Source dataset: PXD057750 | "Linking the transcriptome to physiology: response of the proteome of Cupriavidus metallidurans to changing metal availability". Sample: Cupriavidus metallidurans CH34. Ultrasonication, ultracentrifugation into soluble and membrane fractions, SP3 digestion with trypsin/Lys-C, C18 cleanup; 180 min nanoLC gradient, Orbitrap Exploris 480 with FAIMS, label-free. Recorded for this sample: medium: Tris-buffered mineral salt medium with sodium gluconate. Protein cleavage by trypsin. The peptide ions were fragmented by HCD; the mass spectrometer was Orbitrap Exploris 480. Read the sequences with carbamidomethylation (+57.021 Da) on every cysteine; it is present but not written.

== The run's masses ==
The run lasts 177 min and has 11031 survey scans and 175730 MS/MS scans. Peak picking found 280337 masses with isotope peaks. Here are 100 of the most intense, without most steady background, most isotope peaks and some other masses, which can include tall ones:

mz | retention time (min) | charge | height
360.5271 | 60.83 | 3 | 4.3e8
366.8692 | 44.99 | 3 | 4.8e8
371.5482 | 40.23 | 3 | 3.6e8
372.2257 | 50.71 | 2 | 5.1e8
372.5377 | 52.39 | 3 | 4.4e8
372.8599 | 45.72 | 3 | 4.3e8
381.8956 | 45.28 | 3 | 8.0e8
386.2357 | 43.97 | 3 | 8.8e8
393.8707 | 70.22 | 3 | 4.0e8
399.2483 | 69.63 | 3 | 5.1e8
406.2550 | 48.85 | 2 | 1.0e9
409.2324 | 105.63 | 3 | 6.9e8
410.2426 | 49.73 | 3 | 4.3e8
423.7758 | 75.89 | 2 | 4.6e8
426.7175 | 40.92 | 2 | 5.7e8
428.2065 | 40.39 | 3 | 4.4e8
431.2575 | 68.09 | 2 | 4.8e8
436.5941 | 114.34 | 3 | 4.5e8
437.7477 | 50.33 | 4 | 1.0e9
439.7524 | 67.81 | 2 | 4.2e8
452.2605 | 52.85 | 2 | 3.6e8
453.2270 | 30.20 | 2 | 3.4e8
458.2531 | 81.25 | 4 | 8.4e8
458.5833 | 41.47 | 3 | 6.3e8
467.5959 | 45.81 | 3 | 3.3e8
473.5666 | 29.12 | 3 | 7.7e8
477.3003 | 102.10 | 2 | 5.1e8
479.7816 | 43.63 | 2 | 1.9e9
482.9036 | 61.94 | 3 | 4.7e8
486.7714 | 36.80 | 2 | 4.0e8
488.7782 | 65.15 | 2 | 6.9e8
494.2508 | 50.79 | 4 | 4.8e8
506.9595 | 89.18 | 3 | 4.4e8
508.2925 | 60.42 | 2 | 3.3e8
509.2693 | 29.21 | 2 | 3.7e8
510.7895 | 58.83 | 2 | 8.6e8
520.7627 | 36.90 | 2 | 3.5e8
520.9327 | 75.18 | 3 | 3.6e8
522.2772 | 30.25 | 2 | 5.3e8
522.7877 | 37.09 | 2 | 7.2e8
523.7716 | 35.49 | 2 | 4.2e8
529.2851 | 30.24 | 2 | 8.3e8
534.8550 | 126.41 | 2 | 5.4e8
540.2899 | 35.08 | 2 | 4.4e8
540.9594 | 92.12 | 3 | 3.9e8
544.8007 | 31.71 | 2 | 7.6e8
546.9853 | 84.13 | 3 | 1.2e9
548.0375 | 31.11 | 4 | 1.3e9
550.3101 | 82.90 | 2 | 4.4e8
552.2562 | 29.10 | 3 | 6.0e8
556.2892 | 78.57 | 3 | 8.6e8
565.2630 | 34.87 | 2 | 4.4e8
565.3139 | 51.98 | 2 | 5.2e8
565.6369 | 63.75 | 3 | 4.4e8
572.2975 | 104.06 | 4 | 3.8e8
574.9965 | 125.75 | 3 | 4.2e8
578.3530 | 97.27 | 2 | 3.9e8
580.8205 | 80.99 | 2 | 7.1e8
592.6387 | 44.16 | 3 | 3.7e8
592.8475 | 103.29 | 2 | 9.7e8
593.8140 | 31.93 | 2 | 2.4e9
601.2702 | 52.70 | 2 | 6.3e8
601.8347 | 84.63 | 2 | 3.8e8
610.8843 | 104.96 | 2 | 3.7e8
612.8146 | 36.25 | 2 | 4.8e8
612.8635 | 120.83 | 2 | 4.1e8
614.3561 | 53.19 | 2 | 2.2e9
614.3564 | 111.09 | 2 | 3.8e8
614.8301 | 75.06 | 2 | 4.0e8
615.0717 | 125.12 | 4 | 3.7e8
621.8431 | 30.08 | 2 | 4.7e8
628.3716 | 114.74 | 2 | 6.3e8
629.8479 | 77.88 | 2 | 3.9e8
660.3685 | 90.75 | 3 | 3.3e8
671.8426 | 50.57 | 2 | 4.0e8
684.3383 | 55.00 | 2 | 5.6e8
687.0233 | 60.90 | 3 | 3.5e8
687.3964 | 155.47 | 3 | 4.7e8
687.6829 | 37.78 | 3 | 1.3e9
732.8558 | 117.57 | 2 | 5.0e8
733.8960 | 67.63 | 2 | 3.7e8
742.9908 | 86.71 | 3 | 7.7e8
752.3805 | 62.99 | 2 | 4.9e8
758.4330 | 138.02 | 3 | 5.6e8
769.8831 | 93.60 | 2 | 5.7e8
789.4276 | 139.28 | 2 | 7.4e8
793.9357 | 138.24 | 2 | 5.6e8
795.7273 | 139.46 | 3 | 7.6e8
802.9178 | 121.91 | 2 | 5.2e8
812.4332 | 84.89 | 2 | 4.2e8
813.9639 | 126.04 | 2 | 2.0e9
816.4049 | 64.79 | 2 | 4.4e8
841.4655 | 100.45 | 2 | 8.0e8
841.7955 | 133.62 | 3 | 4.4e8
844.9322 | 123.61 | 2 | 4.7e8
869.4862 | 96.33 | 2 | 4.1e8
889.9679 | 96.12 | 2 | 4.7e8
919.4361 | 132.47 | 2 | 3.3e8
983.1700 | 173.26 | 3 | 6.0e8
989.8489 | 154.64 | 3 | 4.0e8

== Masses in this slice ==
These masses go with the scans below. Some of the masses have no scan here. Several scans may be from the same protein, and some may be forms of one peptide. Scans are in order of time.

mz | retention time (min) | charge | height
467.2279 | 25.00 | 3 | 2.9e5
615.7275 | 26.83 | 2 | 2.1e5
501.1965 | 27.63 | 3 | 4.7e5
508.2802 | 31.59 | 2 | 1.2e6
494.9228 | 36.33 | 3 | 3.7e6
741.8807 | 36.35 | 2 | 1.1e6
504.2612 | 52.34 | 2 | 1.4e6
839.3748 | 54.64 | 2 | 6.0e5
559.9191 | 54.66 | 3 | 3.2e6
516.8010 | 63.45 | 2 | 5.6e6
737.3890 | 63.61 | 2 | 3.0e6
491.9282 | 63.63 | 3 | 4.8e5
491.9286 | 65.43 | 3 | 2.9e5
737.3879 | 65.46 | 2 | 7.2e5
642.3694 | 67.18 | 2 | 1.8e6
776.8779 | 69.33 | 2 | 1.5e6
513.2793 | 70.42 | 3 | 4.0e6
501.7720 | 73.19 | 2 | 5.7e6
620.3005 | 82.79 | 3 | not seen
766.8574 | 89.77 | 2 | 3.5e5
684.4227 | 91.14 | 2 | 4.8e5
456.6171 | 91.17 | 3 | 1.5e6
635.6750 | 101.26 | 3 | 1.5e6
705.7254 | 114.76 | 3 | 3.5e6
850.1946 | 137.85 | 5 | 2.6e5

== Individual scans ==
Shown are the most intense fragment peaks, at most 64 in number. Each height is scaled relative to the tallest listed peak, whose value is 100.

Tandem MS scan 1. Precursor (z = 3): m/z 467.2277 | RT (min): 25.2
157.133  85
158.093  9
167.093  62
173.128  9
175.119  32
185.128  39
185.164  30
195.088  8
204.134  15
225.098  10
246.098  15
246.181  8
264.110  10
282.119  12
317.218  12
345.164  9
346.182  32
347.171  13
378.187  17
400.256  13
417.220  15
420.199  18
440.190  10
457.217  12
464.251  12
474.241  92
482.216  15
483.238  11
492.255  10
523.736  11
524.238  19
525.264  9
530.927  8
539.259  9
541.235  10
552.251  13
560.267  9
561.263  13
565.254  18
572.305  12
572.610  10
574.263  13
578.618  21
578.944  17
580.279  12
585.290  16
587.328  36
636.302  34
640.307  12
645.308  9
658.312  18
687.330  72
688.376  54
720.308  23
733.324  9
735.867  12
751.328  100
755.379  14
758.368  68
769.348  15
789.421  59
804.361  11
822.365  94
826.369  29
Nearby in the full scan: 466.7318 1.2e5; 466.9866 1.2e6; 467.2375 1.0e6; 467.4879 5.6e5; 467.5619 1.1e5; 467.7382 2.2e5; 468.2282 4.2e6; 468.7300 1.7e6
Peak labels: y1+ +R = 175.119 | y3+ +GD = 347.171 | y5+ +VD = 561.263 | y6+ +P = 658.312 | y7+ +P = 755.379 | y7++ = 378.187 | b4+ = 420.199 | b6+ +PQ = 645.308 | y1-NH3+ = 158.093 | y6-H2O+ = 640.307 | b3-H2O+ = 345.164
Sequence: HPQGPQPPVDGDR
Confidence: high
Other possibilities: none in contention
Protein: LUD domain-containing protein (Rmet_2448, Q1LKK1)

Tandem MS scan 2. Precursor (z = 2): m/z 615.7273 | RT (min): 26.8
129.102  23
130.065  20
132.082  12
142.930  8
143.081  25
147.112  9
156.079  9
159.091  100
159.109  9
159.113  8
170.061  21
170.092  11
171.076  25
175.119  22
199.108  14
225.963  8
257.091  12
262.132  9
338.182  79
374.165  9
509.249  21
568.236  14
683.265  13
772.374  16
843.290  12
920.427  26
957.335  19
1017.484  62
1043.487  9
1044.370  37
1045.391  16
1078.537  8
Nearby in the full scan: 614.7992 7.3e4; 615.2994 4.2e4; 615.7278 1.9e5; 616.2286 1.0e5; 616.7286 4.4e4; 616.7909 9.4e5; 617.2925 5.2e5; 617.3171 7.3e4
Peak labels: y1+ +R = 175.119 | y2+ +Y = 338.182 | y4+ +DD = 568.236 | y5+ +D = 683.265 | y6+ +C = 843.290 | y7+ +N = 957.335 | y8+ +S = 1044.370 | Imm-W = 159.091
Sequence: WSNCDDDYR
Confidence: very high
Other possibilities: none in contention
Protein: AB hydrolase-1 domain-containing protein (Rmet_2691, Q1LJW2)

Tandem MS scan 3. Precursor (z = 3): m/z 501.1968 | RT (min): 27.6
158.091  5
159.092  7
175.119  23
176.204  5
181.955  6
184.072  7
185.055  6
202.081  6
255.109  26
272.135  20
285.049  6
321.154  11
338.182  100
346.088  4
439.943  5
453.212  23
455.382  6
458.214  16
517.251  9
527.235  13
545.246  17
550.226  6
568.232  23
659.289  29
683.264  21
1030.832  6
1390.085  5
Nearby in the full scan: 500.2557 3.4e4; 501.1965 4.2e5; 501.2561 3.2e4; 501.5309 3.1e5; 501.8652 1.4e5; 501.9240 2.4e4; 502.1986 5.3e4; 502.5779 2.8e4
Relative to scan 2, the neutral mass is about 271.13 Da heavier. Recurring here: scan 2's y1+, y2+, y4+ and y5+.
Peak labels: y1+ +R = 175.119 | y2+ +Y = 338.182 | y3+ +D = 453.212 | y4+ +D = 568.232 | y5+ +D = 683.264 | b2+ +DR = 272.135 | b3+ +W = 458.214 | b4+ +S = 545.246 | b5+ +N = 659.289 | y1-NH3+ = 158.091 | y2-NH3+ = 321.154 | y4-H2O+ = 550.226 | b2-NH3+ = 255.109 | b4-H2O+ = 527.235 | a4+ = 517.251 | internal-SN-H2O = 184.072 | internal-SN = 202.081 | internal-DDD = 346.088 | Imm-W = 159.092
Sequence: DRWSNCDDDYR
Confidence: very high
Other possibilities: none in contention
Protein: AB hydrolase-1 domain-containing protein (Rmet_2691, Q1LJW2)

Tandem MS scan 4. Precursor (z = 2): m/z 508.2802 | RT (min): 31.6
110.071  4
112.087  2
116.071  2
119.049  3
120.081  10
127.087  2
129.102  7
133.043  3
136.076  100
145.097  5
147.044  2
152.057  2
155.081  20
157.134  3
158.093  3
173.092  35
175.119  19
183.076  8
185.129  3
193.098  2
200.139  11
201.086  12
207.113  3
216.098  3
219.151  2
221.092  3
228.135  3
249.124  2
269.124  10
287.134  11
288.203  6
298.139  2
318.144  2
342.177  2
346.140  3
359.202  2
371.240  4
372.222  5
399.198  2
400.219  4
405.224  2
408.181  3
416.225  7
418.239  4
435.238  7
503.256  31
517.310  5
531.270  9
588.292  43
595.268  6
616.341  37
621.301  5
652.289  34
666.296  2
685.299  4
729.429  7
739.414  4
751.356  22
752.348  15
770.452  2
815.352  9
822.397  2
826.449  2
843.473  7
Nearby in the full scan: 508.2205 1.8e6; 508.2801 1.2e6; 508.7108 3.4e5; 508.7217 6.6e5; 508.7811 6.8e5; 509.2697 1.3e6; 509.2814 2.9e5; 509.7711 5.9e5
Peak labels: y1+ +R = 175.119 | y3+ +PS = 359.202 | y4+ +G = 416.225 | y5+ +S = 503.256 | y6+ +I = 616.341 | y7+ +I = 729.429 | y8+ +N = 843.473 | b2+ +AT = 173.092 | b3+ +N = 287.134 | b4+ +I = 400.219 | y1-NH3+ = 158.093 | y3-NH3+ = 342.177 | y4-NH3+ = 399.198 | y8-NH3+ = 826.449 | b2-H2O+ = 155.081 | b3-H2O+ = 269.124 | a2+ = 145.097 | a4+ = 372.222 | Imm-R-NH3 = 112.087
Sequence: ATNIISGPSR
Confidence: very high
Other possibilities: none in contention
Protein: LUD domain-containing protein (Rmet_2448, Q1LKK1)
Likely also present: EAYGCM[Oxidation]IR, 2+, precursor 508.22. Ions: b2+ = 201.086 | y2+ = 288.203 | y3+ = 435.238 | y4+ = 595.268 | y5+ = 652.289 | y6+ = 815.352

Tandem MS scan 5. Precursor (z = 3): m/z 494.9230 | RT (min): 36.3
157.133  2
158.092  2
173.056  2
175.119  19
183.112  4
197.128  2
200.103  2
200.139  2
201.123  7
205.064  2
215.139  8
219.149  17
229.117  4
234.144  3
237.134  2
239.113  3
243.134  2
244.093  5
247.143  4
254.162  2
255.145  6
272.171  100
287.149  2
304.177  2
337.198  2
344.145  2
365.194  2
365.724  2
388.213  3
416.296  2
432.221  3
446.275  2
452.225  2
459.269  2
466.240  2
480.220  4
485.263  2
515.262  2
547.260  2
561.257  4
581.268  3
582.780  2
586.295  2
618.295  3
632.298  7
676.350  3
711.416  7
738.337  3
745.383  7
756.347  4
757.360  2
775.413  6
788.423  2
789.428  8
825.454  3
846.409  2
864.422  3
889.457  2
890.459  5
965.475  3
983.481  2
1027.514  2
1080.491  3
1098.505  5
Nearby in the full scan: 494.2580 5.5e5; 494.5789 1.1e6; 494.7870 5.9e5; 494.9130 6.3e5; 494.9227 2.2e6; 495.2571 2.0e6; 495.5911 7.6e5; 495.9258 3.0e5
Peak labels: y1+ +R = 175.119 | y2+ +P = 272.171 | y8+ = 890.459 | y9+ +H = 1027.514 | b2+ +ID = 229.117 | y1-NH3+ = 158.092 | y2-H2O+ = 254.162 | y2-NH3+ = 255.145 | b9-H2O+ = 864.422 | a2+ = 201.123 | internal-DG = 173.056 | internal-TI-H2O = 197.128 | internal-TI = 215.139 | internal-VH = 237.134 | internal-HT = 239.113 | internal-DGA = 244.093 | internal-GAVH = 365.194
Sequence: IDGAVHTSTITDPR
Confidence: high
Other possibilities: none in contention
Protein: AB hydrolase-1 domain-containing protein (Rmet_2691, Q1LJW2)

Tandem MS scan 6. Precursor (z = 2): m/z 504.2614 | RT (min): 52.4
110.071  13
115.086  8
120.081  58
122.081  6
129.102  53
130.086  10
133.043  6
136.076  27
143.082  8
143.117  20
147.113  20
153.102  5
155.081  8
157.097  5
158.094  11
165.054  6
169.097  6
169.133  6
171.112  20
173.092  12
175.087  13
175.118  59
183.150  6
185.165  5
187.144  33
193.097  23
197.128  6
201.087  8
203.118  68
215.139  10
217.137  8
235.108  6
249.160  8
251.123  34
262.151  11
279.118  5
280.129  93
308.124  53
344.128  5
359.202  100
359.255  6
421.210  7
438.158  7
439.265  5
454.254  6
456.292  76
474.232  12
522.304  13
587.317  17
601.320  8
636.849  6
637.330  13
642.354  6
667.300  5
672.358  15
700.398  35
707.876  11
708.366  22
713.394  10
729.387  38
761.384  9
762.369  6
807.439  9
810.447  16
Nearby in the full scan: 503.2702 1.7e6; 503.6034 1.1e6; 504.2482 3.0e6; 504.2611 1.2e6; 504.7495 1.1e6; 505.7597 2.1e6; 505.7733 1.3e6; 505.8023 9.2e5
Peak labels: y1+ +R = 175.118 | y4+ +YLA = 522.304 | y5+ +D = 637.330 | y6+ +A = 708.366 | y7+ +V = 807.439 | b2+ +EA = 201.087 | b7+ = 762.369 | y1-NH3+ = 158.094 | a2+ = 173.092 | Imm-Y = 136.076
Sequence: EAVADYLAR
Confidence: high
Other possibilities: none in contention
Protein: LUD domain-containing protein (Rmet_2448, Q1LKK1)

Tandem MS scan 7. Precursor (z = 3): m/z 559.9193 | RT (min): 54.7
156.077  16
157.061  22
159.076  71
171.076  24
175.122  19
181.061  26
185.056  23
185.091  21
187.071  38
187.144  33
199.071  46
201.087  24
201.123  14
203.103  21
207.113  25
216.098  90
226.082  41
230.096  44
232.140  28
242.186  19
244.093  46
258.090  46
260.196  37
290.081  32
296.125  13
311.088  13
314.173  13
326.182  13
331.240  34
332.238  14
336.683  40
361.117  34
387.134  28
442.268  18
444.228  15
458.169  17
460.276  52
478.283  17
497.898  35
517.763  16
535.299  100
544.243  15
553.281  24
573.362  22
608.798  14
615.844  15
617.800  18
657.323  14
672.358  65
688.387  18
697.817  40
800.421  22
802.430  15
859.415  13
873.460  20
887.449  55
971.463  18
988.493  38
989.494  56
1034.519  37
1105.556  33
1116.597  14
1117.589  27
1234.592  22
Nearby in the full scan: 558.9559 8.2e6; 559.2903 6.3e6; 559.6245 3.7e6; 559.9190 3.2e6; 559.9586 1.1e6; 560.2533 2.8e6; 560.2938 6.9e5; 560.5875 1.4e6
Peak labels: y2+ +GR = 232.140 | y4+ +FV = 478.283 | y5+ +G = 535.299 | y6+ +H = 672.358 | y6++ = 336.683 | y7+ +Q = 800.421 | y8+ +S = 887.449 | y8++ = 444.228 | y9+ +F = 1034.519 | y9++ = 517.763 | y10+ +A = 1105.556 | y10++ = 553.281 | y11+ +E = 1234.592 | y11++ = 617.800 | y12++ +C = 697.817 | y13+++ +P = 497.898 | b2+ +GE = 187.071 | y11-H2O++ = 608.798 | a2+ = 159.076 | internal-CEA = 361.117 | internal-EPC = 387.134 | internal-PCEA = 458.169
Sequence: GEPCEAFSQHGFVGR
Confidence: very high
Other possibilities: none in contention
Protein: AB hydrolase-1 domain-containing protein (Rmet_2691, Q1LJW2)
Likely also present: NETTLKDANDIEALK, 3+, precursor 558.96. Ions: b2+ = 244.093 | y2+ = 260.196 | y4+ = 460.276 | y5+ = 573.362 | y6+ = 688.387 | y7+ = 802.430 | y9+ = 988.493 | y10+ = 1116.597

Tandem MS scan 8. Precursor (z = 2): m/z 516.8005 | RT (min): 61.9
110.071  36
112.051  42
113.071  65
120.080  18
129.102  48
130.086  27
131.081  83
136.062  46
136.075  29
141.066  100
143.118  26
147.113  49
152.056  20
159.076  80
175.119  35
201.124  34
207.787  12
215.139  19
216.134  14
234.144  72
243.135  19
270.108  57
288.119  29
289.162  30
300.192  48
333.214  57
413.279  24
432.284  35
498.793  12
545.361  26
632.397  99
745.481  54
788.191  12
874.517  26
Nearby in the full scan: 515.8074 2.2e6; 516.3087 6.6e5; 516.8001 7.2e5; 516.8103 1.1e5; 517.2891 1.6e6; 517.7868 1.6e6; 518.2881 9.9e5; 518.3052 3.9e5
Peak labels: y1+ +K = 147.113 | y2+ +S = 234.144 | y3+ +V = 333.214 | y4+ +V = 432.284 | y5+ +L = 545.361 | y6+ +S = 632.397 | y7+ +L = 745.481 | y8+ +E = 874.517 | b2+ +GT = 159.076 | b3+ +E = 288.119 | y1-H2O+ = 129.102 | y1-NH3+ = 130.086 | y2-H2O+ = 216.134 | b2-H2O+ = 141.066 | b3-H2O+ = 270.108 | a2+ = 131.081 | internal-LS = 201.124 | internal-EL-CO = 215.139 | internal-EL = 243.135 | internal-SLV = 300.192 | internal-LSLV = 413.279
Sequence: GTELSLVVSK
Confidence: very high
Other possibilities: none in contention
Protein: AB hydrolase-1 domain-containing protein (Rmet_2691, Q1LJW2)

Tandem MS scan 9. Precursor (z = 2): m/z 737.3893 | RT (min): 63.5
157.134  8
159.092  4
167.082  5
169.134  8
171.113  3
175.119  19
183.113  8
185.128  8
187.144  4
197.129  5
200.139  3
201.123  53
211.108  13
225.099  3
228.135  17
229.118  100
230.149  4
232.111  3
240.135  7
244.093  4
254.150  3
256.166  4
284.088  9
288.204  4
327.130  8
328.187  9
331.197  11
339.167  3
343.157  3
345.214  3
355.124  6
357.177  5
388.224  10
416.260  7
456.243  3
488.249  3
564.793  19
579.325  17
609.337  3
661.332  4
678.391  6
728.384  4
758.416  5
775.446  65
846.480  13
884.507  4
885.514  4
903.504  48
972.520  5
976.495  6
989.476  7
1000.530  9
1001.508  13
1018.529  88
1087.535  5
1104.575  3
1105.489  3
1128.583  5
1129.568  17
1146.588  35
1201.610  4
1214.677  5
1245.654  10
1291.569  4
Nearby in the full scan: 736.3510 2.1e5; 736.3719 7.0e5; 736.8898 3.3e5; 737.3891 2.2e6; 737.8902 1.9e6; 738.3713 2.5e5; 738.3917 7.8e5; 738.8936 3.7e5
Peak labels: y1+ +R = 175.119 | y2+ +L = 288.204 | y3+ +Q = 416.260 | y4+ +Y = 579.325 | y5+ +V = 678.391 | y6+ +P = 775.446 | y6++ = 388.224 | y7+ +A = 846.480 | y8+ +G = 903.504 | y9+ +N[Deamidated] = 1018.529 | y10+ +Q = 1146.588 | y11+ +V = 1245.654 | b2+ +VE = 229.118 | b3+ +V = 328.187 | b4+ +Q = 456.243 | y6-NH3+ = 758.416 | y9-NH3+ = 1001.508 | y10-NH3+ = 1129.568 | b2-H2O+ = 211.108 | a2+ = 201.123 | p-H2O++ = 728.384 | internal-PV-CO = 169.134 | internal-PV = 197.129 | internal-VQ-CO = 200.139 | internal-VQ = 228.135 | internal-QN[Deamidated] = 244.093 | internal-EVQ-H2O = 339.167 | internal-EVQ = 357.177 | internal-PVYQ = 488.249
Sequence: VEVQN[Deamidated]GAPVYQLR
Confidence: very high
Other possibilities: none in contention
Protein: AB hydrolase-1 domain-containing protein (Rmet_2691, Q1LJW2)

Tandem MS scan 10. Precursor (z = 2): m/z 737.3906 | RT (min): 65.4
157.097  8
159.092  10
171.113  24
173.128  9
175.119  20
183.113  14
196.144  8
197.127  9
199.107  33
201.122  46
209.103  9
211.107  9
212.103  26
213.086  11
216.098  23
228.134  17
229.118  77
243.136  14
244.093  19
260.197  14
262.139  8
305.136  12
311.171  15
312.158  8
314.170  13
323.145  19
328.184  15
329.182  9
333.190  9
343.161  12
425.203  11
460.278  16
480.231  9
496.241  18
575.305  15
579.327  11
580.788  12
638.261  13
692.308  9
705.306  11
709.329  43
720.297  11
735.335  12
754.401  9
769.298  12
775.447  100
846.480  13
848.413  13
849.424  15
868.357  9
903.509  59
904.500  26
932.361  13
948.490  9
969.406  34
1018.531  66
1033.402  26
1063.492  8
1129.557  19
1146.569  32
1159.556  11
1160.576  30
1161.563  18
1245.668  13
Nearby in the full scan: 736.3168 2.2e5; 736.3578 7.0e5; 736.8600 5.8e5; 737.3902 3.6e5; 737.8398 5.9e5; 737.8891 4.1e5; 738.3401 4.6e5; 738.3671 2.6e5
Same precursor as scan 9, but 2 min later. Recurring here: that scan's y1+, y4+, y6+, y7+, y8+, y9+, y10+ and y11+.
Peak labels: y1+ +R = 175.119 | y4+ +YQL = 579.327 | y6+ +PV = 775.447 | y7+ +A = 846.480 | y8+ +G = 903.509 | y9+ +N[Deamidated] = 1018.531 | y10+ +Q = 1146.569 | y11+ +V = 1245.668 | b2+ +VE = 229.118 | b3+ +V = 328.184 | y10-NH3+ = 1129.557 | b2-H2O+ = 211.107 | a2+ = 201.122 | internal-N[Deamidated]GA = 244.093 | internal-VQN[Deamidated] = 343.161
Sequence: VEVQN[Deamidated]GAPVYQLR
Confidence: very high
Other possibilities: none in contention
Protein: AB hydrolase-1 domain-containing protein (Rmet_2691, Q1LJW2)

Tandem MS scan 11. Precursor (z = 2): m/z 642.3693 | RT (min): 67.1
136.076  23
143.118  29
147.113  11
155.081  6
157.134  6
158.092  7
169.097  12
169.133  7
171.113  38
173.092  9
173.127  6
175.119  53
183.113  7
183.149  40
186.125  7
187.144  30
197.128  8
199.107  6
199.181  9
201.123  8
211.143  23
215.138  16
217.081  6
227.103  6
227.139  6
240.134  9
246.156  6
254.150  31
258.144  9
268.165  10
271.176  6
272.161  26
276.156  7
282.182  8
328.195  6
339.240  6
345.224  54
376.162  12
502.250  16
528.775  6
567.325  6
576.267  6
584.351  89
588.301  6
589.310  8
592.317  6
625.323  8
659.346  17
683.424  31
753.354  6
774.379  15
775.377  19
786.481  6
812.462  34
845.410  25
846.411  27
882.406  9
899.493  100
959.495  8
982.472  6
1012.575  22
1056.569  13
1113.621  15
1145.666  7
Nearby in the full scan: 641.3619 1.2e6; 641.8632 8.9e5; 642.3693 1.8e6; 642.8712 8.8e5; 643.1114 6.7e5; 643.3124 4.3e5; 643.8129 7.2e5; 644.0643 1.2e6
Peak labels: y1+ +R = 175.119 | y2+ +A = 246.156 | y3+ +V = 345.224 | y6+ +PAA = 584.351 | y7+ +V = 683.424 | y8+ +E = 812.462 | y9+ +S = 899.493 | y10+ +L = 1012.575 | y11+ +T = 1113.621 | b2+ +VA = 171.113 | b3+ +T = 272.161 | y1-NH3+ = 158.092 | y3-NH3+ = 328.195 | y6-NH3+ = 567.325 | b3-H2O+ = 254.150 | a2+ = 143.118 | internal-AT-H2O = 155.081 | internal-PA = 169.097 | internal-VP-CO = 169.133 | internal-AT = 173.092 | internal-LS-CO = 173.127 | internal-LS-H2O = 183.113 | internal-TL-CO = 187.144 | internal-VP = 197.128 | internal-LS = 201.123 | internal-TL = 215.138 | internal-SE = 217.081 | internal-PAA = 240.134 | internal-VPA = 268.165
Sequence: VATLSEVPAAVAR
Confidence: very high
Other possibilities: none in contention
Protein: LUD domain-containing protein (Rmet_2448, Q1LKK1)

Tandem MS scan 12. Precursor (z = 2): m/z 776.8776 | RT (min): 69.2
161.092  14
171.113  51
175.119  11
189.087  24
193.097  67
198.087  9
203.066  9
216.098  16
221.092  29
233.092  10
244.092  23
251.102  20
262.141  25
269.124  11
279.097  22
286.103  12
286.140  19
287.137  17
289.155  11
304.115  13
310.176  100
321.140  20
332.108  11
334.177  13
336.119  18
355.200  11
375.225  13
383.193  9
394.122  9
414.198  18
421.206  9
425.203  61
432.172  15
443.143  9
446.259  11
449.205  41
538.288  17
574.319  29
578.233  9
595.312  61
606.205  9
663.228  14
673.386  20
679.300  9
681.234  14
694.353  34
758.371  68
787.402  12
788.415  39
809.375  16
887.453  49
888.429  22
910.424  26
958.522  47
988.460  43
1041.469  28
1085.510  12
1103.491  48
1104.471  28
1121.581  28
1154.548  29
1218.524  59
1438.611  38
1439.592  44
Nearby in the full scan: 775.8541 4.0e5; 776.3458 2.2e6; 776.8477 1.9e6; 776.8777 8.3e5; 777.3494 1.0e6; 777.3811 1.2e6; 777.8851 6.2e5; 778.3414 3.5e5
Peak labels: y2+ +DK = 262.141 | y3+ +I = 375.225 | y4+ +A = 446.259 | y6+ +GA = 574.319 | y7+ +V = 673.386 | y8+ +D = 788.415 | y10+ +AV = 958.522 | y11+ +Y = 1121.581 | b2+ +TS = 189.087 | b3+ +D = 304.115 | b4+ +Q = 432.172 | b3-H2O+ = 286.103 | a2+ = 161.092
Sequence: TSDQYAVDVGAAIDK
Confidence: very high
Other possibilities: none in contention
Protein: AB hydrolase-1 domain-containing protein (Rmet_2691, Q1LJW2)

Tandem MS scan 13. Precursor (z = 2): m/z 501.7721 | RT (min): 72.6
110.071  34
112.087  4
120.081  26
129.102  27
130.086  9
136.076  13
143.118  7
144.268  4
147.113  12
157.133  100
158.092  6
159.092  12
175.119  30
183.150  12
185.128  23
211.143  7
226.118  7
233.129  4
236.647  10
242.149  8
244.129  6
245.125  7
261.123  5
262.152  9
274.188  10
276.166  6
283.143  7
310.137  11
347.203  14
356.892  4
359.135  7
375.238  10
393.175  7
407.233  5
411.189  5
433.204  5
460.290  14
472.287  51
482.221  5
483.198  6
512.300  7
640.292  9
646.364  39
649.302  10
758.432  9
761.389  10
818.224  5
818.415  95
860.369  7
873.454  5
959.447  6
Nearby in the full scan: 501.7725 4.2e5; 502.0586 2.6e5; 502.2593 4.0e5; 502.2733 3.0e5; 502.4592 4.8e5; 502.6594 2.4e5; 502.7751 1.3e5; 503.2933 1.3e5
Peak labels: y1+ +R = 175.119 | y2+ +T = 276.166 | y3+ +A = 347.203 | y4+ +I = 460.290 | y5+ +W = 646.364 | y6+ +D = 761.389 | y7+ +G = 818.415 | b2+ +AI = 185.128 | b3+ +G = 242.149 | y1-NH3+ = 158.092 | a2+ = 157.133 | internal-GDW = 359.135 | Imm-R-NH3 = 112.087 | Imm-W = 159.092
Sequence: AIGDWIATR
Confidence: very high
Other possibilities: none in contention
Protein: AB hydrolase-1 domain-containing protein (Rmet_2691, Q1LJW2)

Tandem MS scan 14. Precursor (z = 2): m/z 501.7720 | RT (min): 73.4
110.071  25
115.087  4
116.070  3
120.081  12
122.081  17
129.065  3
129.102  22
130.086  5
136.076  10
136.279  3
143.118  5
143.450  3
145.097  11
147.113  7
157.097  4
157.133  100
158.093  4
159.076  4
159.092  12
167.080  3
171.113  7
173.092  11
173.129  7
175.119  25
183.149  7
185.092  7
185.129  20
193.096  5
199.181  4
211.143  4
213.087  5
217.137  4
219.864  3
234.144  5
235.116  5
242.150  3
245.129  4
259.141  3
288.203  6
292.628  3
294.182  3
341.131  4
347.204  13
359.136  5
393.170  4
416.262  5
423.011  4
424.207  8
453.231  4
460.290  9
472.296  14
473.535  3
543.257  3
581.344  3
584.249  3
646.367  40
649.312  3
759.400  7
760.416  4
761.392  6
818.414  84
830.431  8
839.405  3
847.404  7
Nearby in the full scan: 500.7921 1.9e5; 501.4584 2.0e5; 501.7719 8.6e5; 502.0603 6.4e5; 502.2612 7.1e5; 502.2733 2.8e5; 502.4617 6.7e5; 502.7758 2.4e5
Same precursor as scan 13. Shared peaks include scan 13's b2+, b3+, y1+, y3+, y4+, y5+, y6+ and y7+.
Peak labels: y1+ +R = 175.119 | y3+ +AT = 347.204 | y4+ +I = 460.290 | y5+ +W = 646.367 | y6+ +D = 761.392 | y7+ +G = 818.414 | b2+ +AI = 185.129 | b3+ +G = 242.150 | b5+ +DW = 543.257 | y1-NH3+ = 158.093 | y2-NH3+ = 259.141 | a2+ = 157.133 | internal-IG-CO = 143.118 | internal-AT-CO = 145.097 | internal-IG = 171.113 | internal-AT = 173.092 | internal-GDW = 359.136 | Imm-W = 159.092
Sequence: AIGDWIATR
Confidence: very high
Other possibilities: none in contention
Protein: AB hydrolase-1 domain-containing protein (Rmet_2691, Q1LJW2)

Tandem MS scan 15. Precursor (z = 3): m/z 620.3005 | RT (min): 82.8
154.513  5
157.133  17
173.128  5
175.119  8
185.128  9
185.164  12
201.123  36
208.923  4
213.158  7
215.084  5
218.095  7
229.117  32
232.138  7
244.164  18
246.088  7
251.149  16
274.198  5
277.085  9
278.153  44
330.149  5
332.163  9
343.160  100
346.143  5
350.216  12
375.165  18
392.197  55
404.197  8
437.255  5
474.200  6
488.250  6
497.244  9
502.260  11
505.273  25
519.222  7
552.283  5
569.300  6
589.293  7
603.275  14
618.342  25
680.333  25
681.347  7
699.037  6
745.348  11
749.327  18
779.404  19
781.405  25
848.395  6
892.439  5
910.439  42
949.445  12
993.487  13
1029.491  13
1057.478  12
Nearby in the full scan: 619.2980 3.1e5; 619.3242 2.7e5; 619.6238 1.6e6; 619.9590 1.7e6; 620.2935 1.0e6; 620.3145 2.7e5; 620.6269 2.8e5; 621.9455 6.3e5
Peak labels: y2+ +PK = 244.164 | y3+ +C = 404.197 | y4+ +D = 519.222 | y6+ +MV = 749.327 | y6++ = 375.165 | y7+ +V = 848.395 | y8+ +T = 949.445 | b2+ +HL = 251.149 | b3+ +V = 350.216 | b4+ +S = 437.255 | b5+ +D = 552.283 | b6+ +Q = 680.333 | b7+ +V = 779.404 | b8+ +M = 910.439 | b8-H2O+ = 892.439 | b9-H2O+ = 993.487 | b9-H2O++ = 497.244 | internal-VMT = 332.163 | internal-DQV = 343.160 | internal-MVD = 346.143 | internal-DQVM = 474.200
Sequence: HLVSDQVMTVMVDCPK
Confidence: very high
Other possibilities: none in contention
Protein: AB hydrolase-1 domain-containing protein (Rmet_2691, Q1LJW2)

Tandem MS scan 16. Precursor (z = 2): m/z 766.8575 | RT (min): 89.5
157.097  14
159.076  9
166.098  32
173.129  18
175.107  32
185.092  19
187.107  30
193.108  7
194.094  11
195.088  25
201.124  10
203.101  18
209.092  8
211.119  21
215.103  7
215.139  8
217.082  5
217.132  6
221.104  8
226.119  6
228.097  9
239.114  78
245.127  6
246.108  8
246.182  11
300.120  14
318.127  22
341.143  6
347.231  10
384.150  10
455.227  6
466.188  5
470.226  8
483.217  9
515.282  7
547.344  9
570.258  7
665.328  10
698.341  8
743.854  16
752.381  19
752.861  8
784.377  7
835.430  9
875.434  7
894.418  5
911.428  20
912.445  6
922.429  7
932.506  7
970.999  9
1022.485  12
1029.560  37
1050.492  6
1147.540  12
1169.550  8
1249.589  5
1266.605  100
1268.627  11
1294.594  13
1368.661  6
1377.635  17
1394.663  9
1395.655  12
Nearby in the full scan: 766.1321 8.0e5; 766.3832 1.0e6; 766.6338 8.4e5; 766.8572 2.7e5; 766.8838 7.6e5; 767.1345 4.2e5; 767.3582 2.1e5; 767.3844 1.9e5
Peak labels: no ion series assigned
Sequence: no peptide assigned

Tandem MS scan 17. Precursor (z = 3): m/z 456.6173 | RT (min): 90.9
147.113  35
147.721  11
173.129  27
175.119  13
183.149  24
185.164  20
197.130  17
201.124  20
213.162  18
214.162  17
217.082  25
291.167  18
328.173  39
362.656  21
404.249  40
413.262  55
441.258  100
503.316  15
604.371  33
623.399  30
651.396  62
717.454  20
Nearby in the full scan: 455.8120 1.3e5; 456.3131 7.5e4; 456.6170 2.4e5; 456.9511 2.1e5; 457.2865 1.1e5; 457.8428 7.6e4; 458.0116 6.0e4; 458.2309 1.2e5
Peak labels: y1+ +K = 147.113 | y3+ +GS = 291.167 | y4+ +L = 404.249 | y5+ +V = 503.316 | y6+ +T = 604.371 | y7+ +I = 717.454 | b3+ +RGN = 328.173 | b4+ +I = 441.258 | b6+ +PL = 651.396 | a4+ = 413.262 | a6+ = 623.399 | internal-TV-CO = 173.129 | internal-VL-CO = 185.164 | internal-TV = 201.124 | internal-VL = 213.162
Sequence: RGNIPLITVLGSK
Confidence: very high
Other possibilities: none in contention
Protein: AB hydrolase-1 domain-containing protein (Rmet_2691, Q1LJW2)

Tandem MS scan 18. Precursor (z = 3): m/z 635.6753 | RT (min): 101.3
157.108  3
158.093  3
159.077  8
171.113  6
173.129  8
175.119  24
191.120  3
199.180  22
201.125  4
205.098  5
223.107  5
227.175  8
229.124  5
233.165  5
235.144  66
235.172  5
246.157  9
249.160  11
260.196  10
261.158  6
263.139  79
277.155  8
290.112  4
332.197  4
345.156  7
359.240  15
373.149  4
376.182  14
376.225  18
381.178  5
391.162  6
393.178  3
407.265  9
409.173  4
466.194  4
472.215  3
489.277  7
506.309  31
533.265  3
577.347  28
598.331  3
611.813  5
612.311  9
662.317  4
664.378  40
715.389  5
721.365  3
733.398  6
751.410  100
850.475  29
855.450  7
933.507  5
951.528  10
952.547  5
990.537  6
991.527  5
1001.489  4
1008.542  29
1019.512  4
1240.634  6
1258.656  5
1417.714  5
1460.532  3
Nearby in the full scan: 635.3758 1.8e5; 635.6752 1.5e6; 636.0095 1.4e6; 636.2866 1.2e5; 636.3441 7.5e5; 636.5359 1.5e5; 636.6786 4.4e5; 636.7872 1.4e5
Peak labels: y1+ +R = 175.119 | y2+ +A = 246.157 | y3+ +L = 359.240 | y4+ +F = 506.309 | y5+ +A = 577.347 | y6+ +S = 664.378 | y7+ +S = 751.410 | y8+ +V = 850.475 | y9+ +T = 951.528 | y10+ +G = 1008.542 | y12+ +SY = 1258.656 | b2+ +VY = 263.139 | b3+ +L = 376.225 | y1-H2O+ = 157.108 | y1-NH3+ = 158.093 | y4-NH3+ = 489.277 | y7-H2O+ = 733.398 | y9-H2O+ = 933.507 | y10-H2O+ = 990.537 | y10-NH3+ = 991.527 | y12-H2O+ = 1240.634 | a2+ = 235.144 | internal-GT = 159.077 | internal-IG = 171.113 | internal-TV-CO = 173.129 | internal-LI-CO = 199.180 | internal-TV = 201.125 | internal-LI = 227.175 | internal-FL-CO = 233.165 | internal-YL-CO = 249.160 | internal-FL = 261.158 | internal-YL = 277.155 | internal-AFL = 332.197 | internal-SSAF = 393.178 | internal-GTSY = 409.173
Sequence: VYLIGTSYGTVSSAFLAR
Confidence: very high
Other possibilities: none in contention
Protein: AB hydrolase-1 domain-containing protein (Rmet_2691, Q1LJW2)

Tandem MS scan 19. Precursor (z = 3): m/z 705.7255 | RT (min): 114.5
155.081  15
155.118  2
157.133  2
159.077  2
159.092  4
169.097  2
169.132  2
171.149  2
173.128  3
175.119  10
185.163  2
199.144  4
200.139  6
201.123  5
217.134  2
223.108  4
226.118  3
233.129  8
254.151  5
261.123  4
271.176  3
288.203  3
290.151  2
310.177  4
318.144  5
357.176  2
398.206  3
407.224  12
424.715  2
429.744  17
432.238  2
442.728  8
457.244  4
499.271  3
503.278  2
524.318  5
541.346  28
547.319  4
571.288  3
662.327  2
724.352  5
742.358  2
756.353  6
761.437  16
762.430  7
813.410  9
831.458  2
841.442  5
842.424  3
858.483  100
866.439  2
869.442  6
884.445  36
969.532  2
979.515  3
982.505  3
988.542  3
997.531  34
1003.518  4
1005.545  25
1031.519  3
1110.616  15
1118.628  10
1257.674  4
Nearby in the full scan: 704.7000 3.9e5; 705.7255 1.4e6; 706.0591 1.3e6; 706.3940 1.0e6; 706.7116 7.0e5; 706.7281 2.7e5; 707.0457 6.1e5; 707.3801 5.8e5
Peak labels: y1+ +R = 175.119 | y2+ +L = 288.203 | y5+ +PGV = 541.346 | y5++ = 271.176 | y7+ +GY = 761.437 | y8+ +P = 858.483 | y8++ = 429.744 | y9+ +F = 1005.545 | y9++ = 503.278 | y10+ +L = 1118.628 | b5+ = 457.244 | b9+ = 813.410 | b10+ +A = 884.445 | b10++ = 442.728 | b11+ +L = 997.531 | b11++ = 499.271 | b12+ +L = 1110.616 | b13+ +F = 1257.674 | y5-NH3+ = 524.318 | y8-NH3+ = 841.442 | b8-H2O+ = 724.352 | b9-H2O++ = 398.206 | b10-H2O+ = 866.439 | b11-H2O+ = 979.515 | a11+ = 969.532 | internal-PG = 155.081 | internal-YP-CO = 233.129 | internal-PGV = 254.151 | internal-YP = 261.123 | internal-PGY = 318.144 | internal-PSTA = 357.176 | internal-PGYPGV = 571.288
Sequence: KPGSSPSTAALLFPGYPGVLR
Confidence: very high
Other possibilities: none in contention
Protein: AB hydrolase-1 domain-containing protein (Rmet_2691, Q1LJW2)

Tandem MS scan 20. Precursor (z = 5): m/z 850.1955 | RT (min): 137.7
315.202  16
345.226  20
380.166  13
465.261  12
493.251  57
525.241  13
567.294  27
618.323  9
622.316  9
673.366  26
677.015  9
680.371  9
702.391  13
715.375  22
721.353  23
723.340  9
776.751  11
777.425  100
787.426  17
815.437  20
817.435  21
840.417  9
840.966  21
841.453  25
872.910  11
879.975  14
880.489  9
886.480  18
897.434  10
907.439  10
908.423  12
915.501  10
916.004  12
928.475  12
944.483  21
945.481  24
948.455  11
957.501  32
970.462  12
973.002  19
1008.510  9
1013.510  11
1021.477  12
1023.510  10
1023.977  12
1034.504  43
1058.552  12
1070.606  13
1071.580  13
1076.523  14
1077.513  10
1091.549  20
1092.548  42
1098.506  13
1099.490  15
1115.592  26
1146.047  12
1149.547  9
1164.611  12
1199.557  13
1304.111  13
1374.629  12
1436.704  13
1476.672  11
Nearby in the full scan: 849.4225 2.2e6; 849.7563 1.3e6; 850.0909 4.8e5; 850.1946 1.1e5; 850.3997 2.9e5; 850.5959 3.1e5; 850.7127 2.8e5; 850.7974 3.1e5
Peak labels: y4+ = 567.294 | y5+ +L = 680.371 | y6+ +P = 777.425 | y8+ +PC = 1034.504 | y9+ +D = 1149.547 | y17++ = 1077.513 | b4+ = 380.166 | b5+ +L = 493.251 | b7+ +PM = 721.353 | b8+ +W = 907.439 | b9+ +N = 1021.477 | y11-H2O+ = 1374.629
Sequence: NAHGLPMWNFDWTATHVDQLFVHHQDDPCPLTQYR
Confidence: high
Other possibilities: none in contention
Protein: AB hydrolase-1 domain-containing protein (Rmet_2691, Q1LJW2)
Likely also present: ASVPCGPINTLDEVFENEQVVAR, 3+, precursor 848.75. Ions: y3+ = 345.226 | y7+ = 815.437 | y8+ = 944.483 | y9+ = 1091.549

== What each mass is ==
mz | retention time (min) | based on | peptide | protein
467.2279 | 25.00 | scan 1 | HPQGPQPPVDGDR | LUD domain-containing protein (Q1LKK1)
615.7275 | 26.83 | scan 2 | WSNCDDDYR | AB hydrolase-1 domain-containing protein (Q1LJW2)
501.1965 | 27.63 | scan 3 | DRWSNCDDDYR | AB hydrolase-1 domain-containing protein (Q1LJW2)
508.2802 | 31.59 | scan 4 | ATNIISGPSR | LUD domain-containing protein (Q1LKK1)
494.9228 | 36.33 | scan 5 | IDGAVHTSTITDPR | AB hydrolase-1 domain-containing protein (Q1LJW2)
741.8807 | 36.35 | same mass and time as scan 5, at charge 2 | IDGAVHTSTITDPR | AB hydrolase-1 domain-containing protein (Q1LJW2)
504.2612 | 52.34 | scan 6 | EAVADYLAR | LUD domain-containing protein (Q1LKK1)
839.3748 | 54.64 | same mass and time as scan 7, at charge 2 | GEPCEAFSQHGFVGR | AB hydrolase-1 domain-containing protein (Q1LJW2)
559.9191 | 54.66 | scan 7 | GEPCEAFSQHGFVGR | AB hydrolase-1 domain-containing protein (Q1LJW2)
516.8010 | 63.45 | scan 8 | GTELSLVVSK | AB hydrolase-1 domain-containing protein (Q1LJW2)
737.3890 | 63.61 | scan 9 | VEVQN[Deamidated]GAPVYQLR | AB hydrolase-1 domain-containing protein (Q1LJW2)
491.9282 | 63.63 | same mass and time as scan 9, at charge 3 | VEVQN[Deamidated]GAPVYQLR | AB hydrolase-1 domain-containing protein (Q1LJW2)
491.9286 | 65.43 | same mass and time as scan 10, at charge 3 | VEVQN[Deamidated]GAPVYQLR | AB hydrolase-1 domain-containing protein (Q1LJW2)
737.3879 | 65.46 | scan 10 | VEVQN[Deamidated]GAPVYQLR | AB hydrolase-1 domain-containing protein (Q1LJW2)
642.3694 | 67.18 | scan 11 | VATLSEVPAAVAR | LUD domain-containing protein (Q1LKK1)
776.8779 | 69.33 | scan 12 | TSDQYAVDVGAAIDK | AB hydrolase-1 domain-containing protein (Q1LJW2)
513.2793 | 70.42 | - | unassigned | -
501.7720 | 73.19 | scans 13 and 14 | AIGDWIATR | AB hydrolase-1 domain-containing protein (Q1LJW2)
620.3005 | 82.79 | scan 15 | HLVSDQVMTVMVDCPK | AB hydrolase-1 domain-containing protein (Q1LJW2)
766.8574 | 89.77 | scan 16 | unassigned | -
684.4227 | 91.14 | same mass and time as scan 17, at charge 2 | RGNIPLITVLGSK | AB hydrolase-1 domain-containing protein (Q1LJW2)
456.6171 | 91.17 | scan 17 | RGNIPLITVLGSK | AB hydrolase-1 domain-containing protein (Q1LJW2)
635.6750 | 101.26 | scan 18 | VYLIGTSYGTVSSAFLAR | AB hydrolase-1 domain-containing protein (Q1LJW2)
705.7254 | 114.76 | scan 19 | KPGSSPSTAALLFPGYPGVLR | AB hydrolase-1 domain-containing protein (Q1LJW2)
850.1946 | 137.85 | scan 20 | NAHGLPMWNFDWTATHVDQLFVHHQDDPCPLTQYR | AB hydrolase-1 domain-containing protein (Q1LJW2)

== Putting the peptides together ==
- Scans 1, 4, 6 and 11: 4 peptides of LUD domain-containing protein (Rmet_2448, Q1LKK1). These scans cover residues 30-51, 69-81 and 193-202 of its 228 residues.
- Scans 2, 3, 5, 7, 8, 9, 10, 12, 13, 14, 15, 17, 18, 19 and 20: 13 peptides of AB hydrolase-1 domain-containing protein (Rmet_2691, Q1LJW2). These scans cover residues 39-82, 92-133, 143-160, 166-179, 185-219, 225-237, 241-255 and 262-270 of its 282 residues.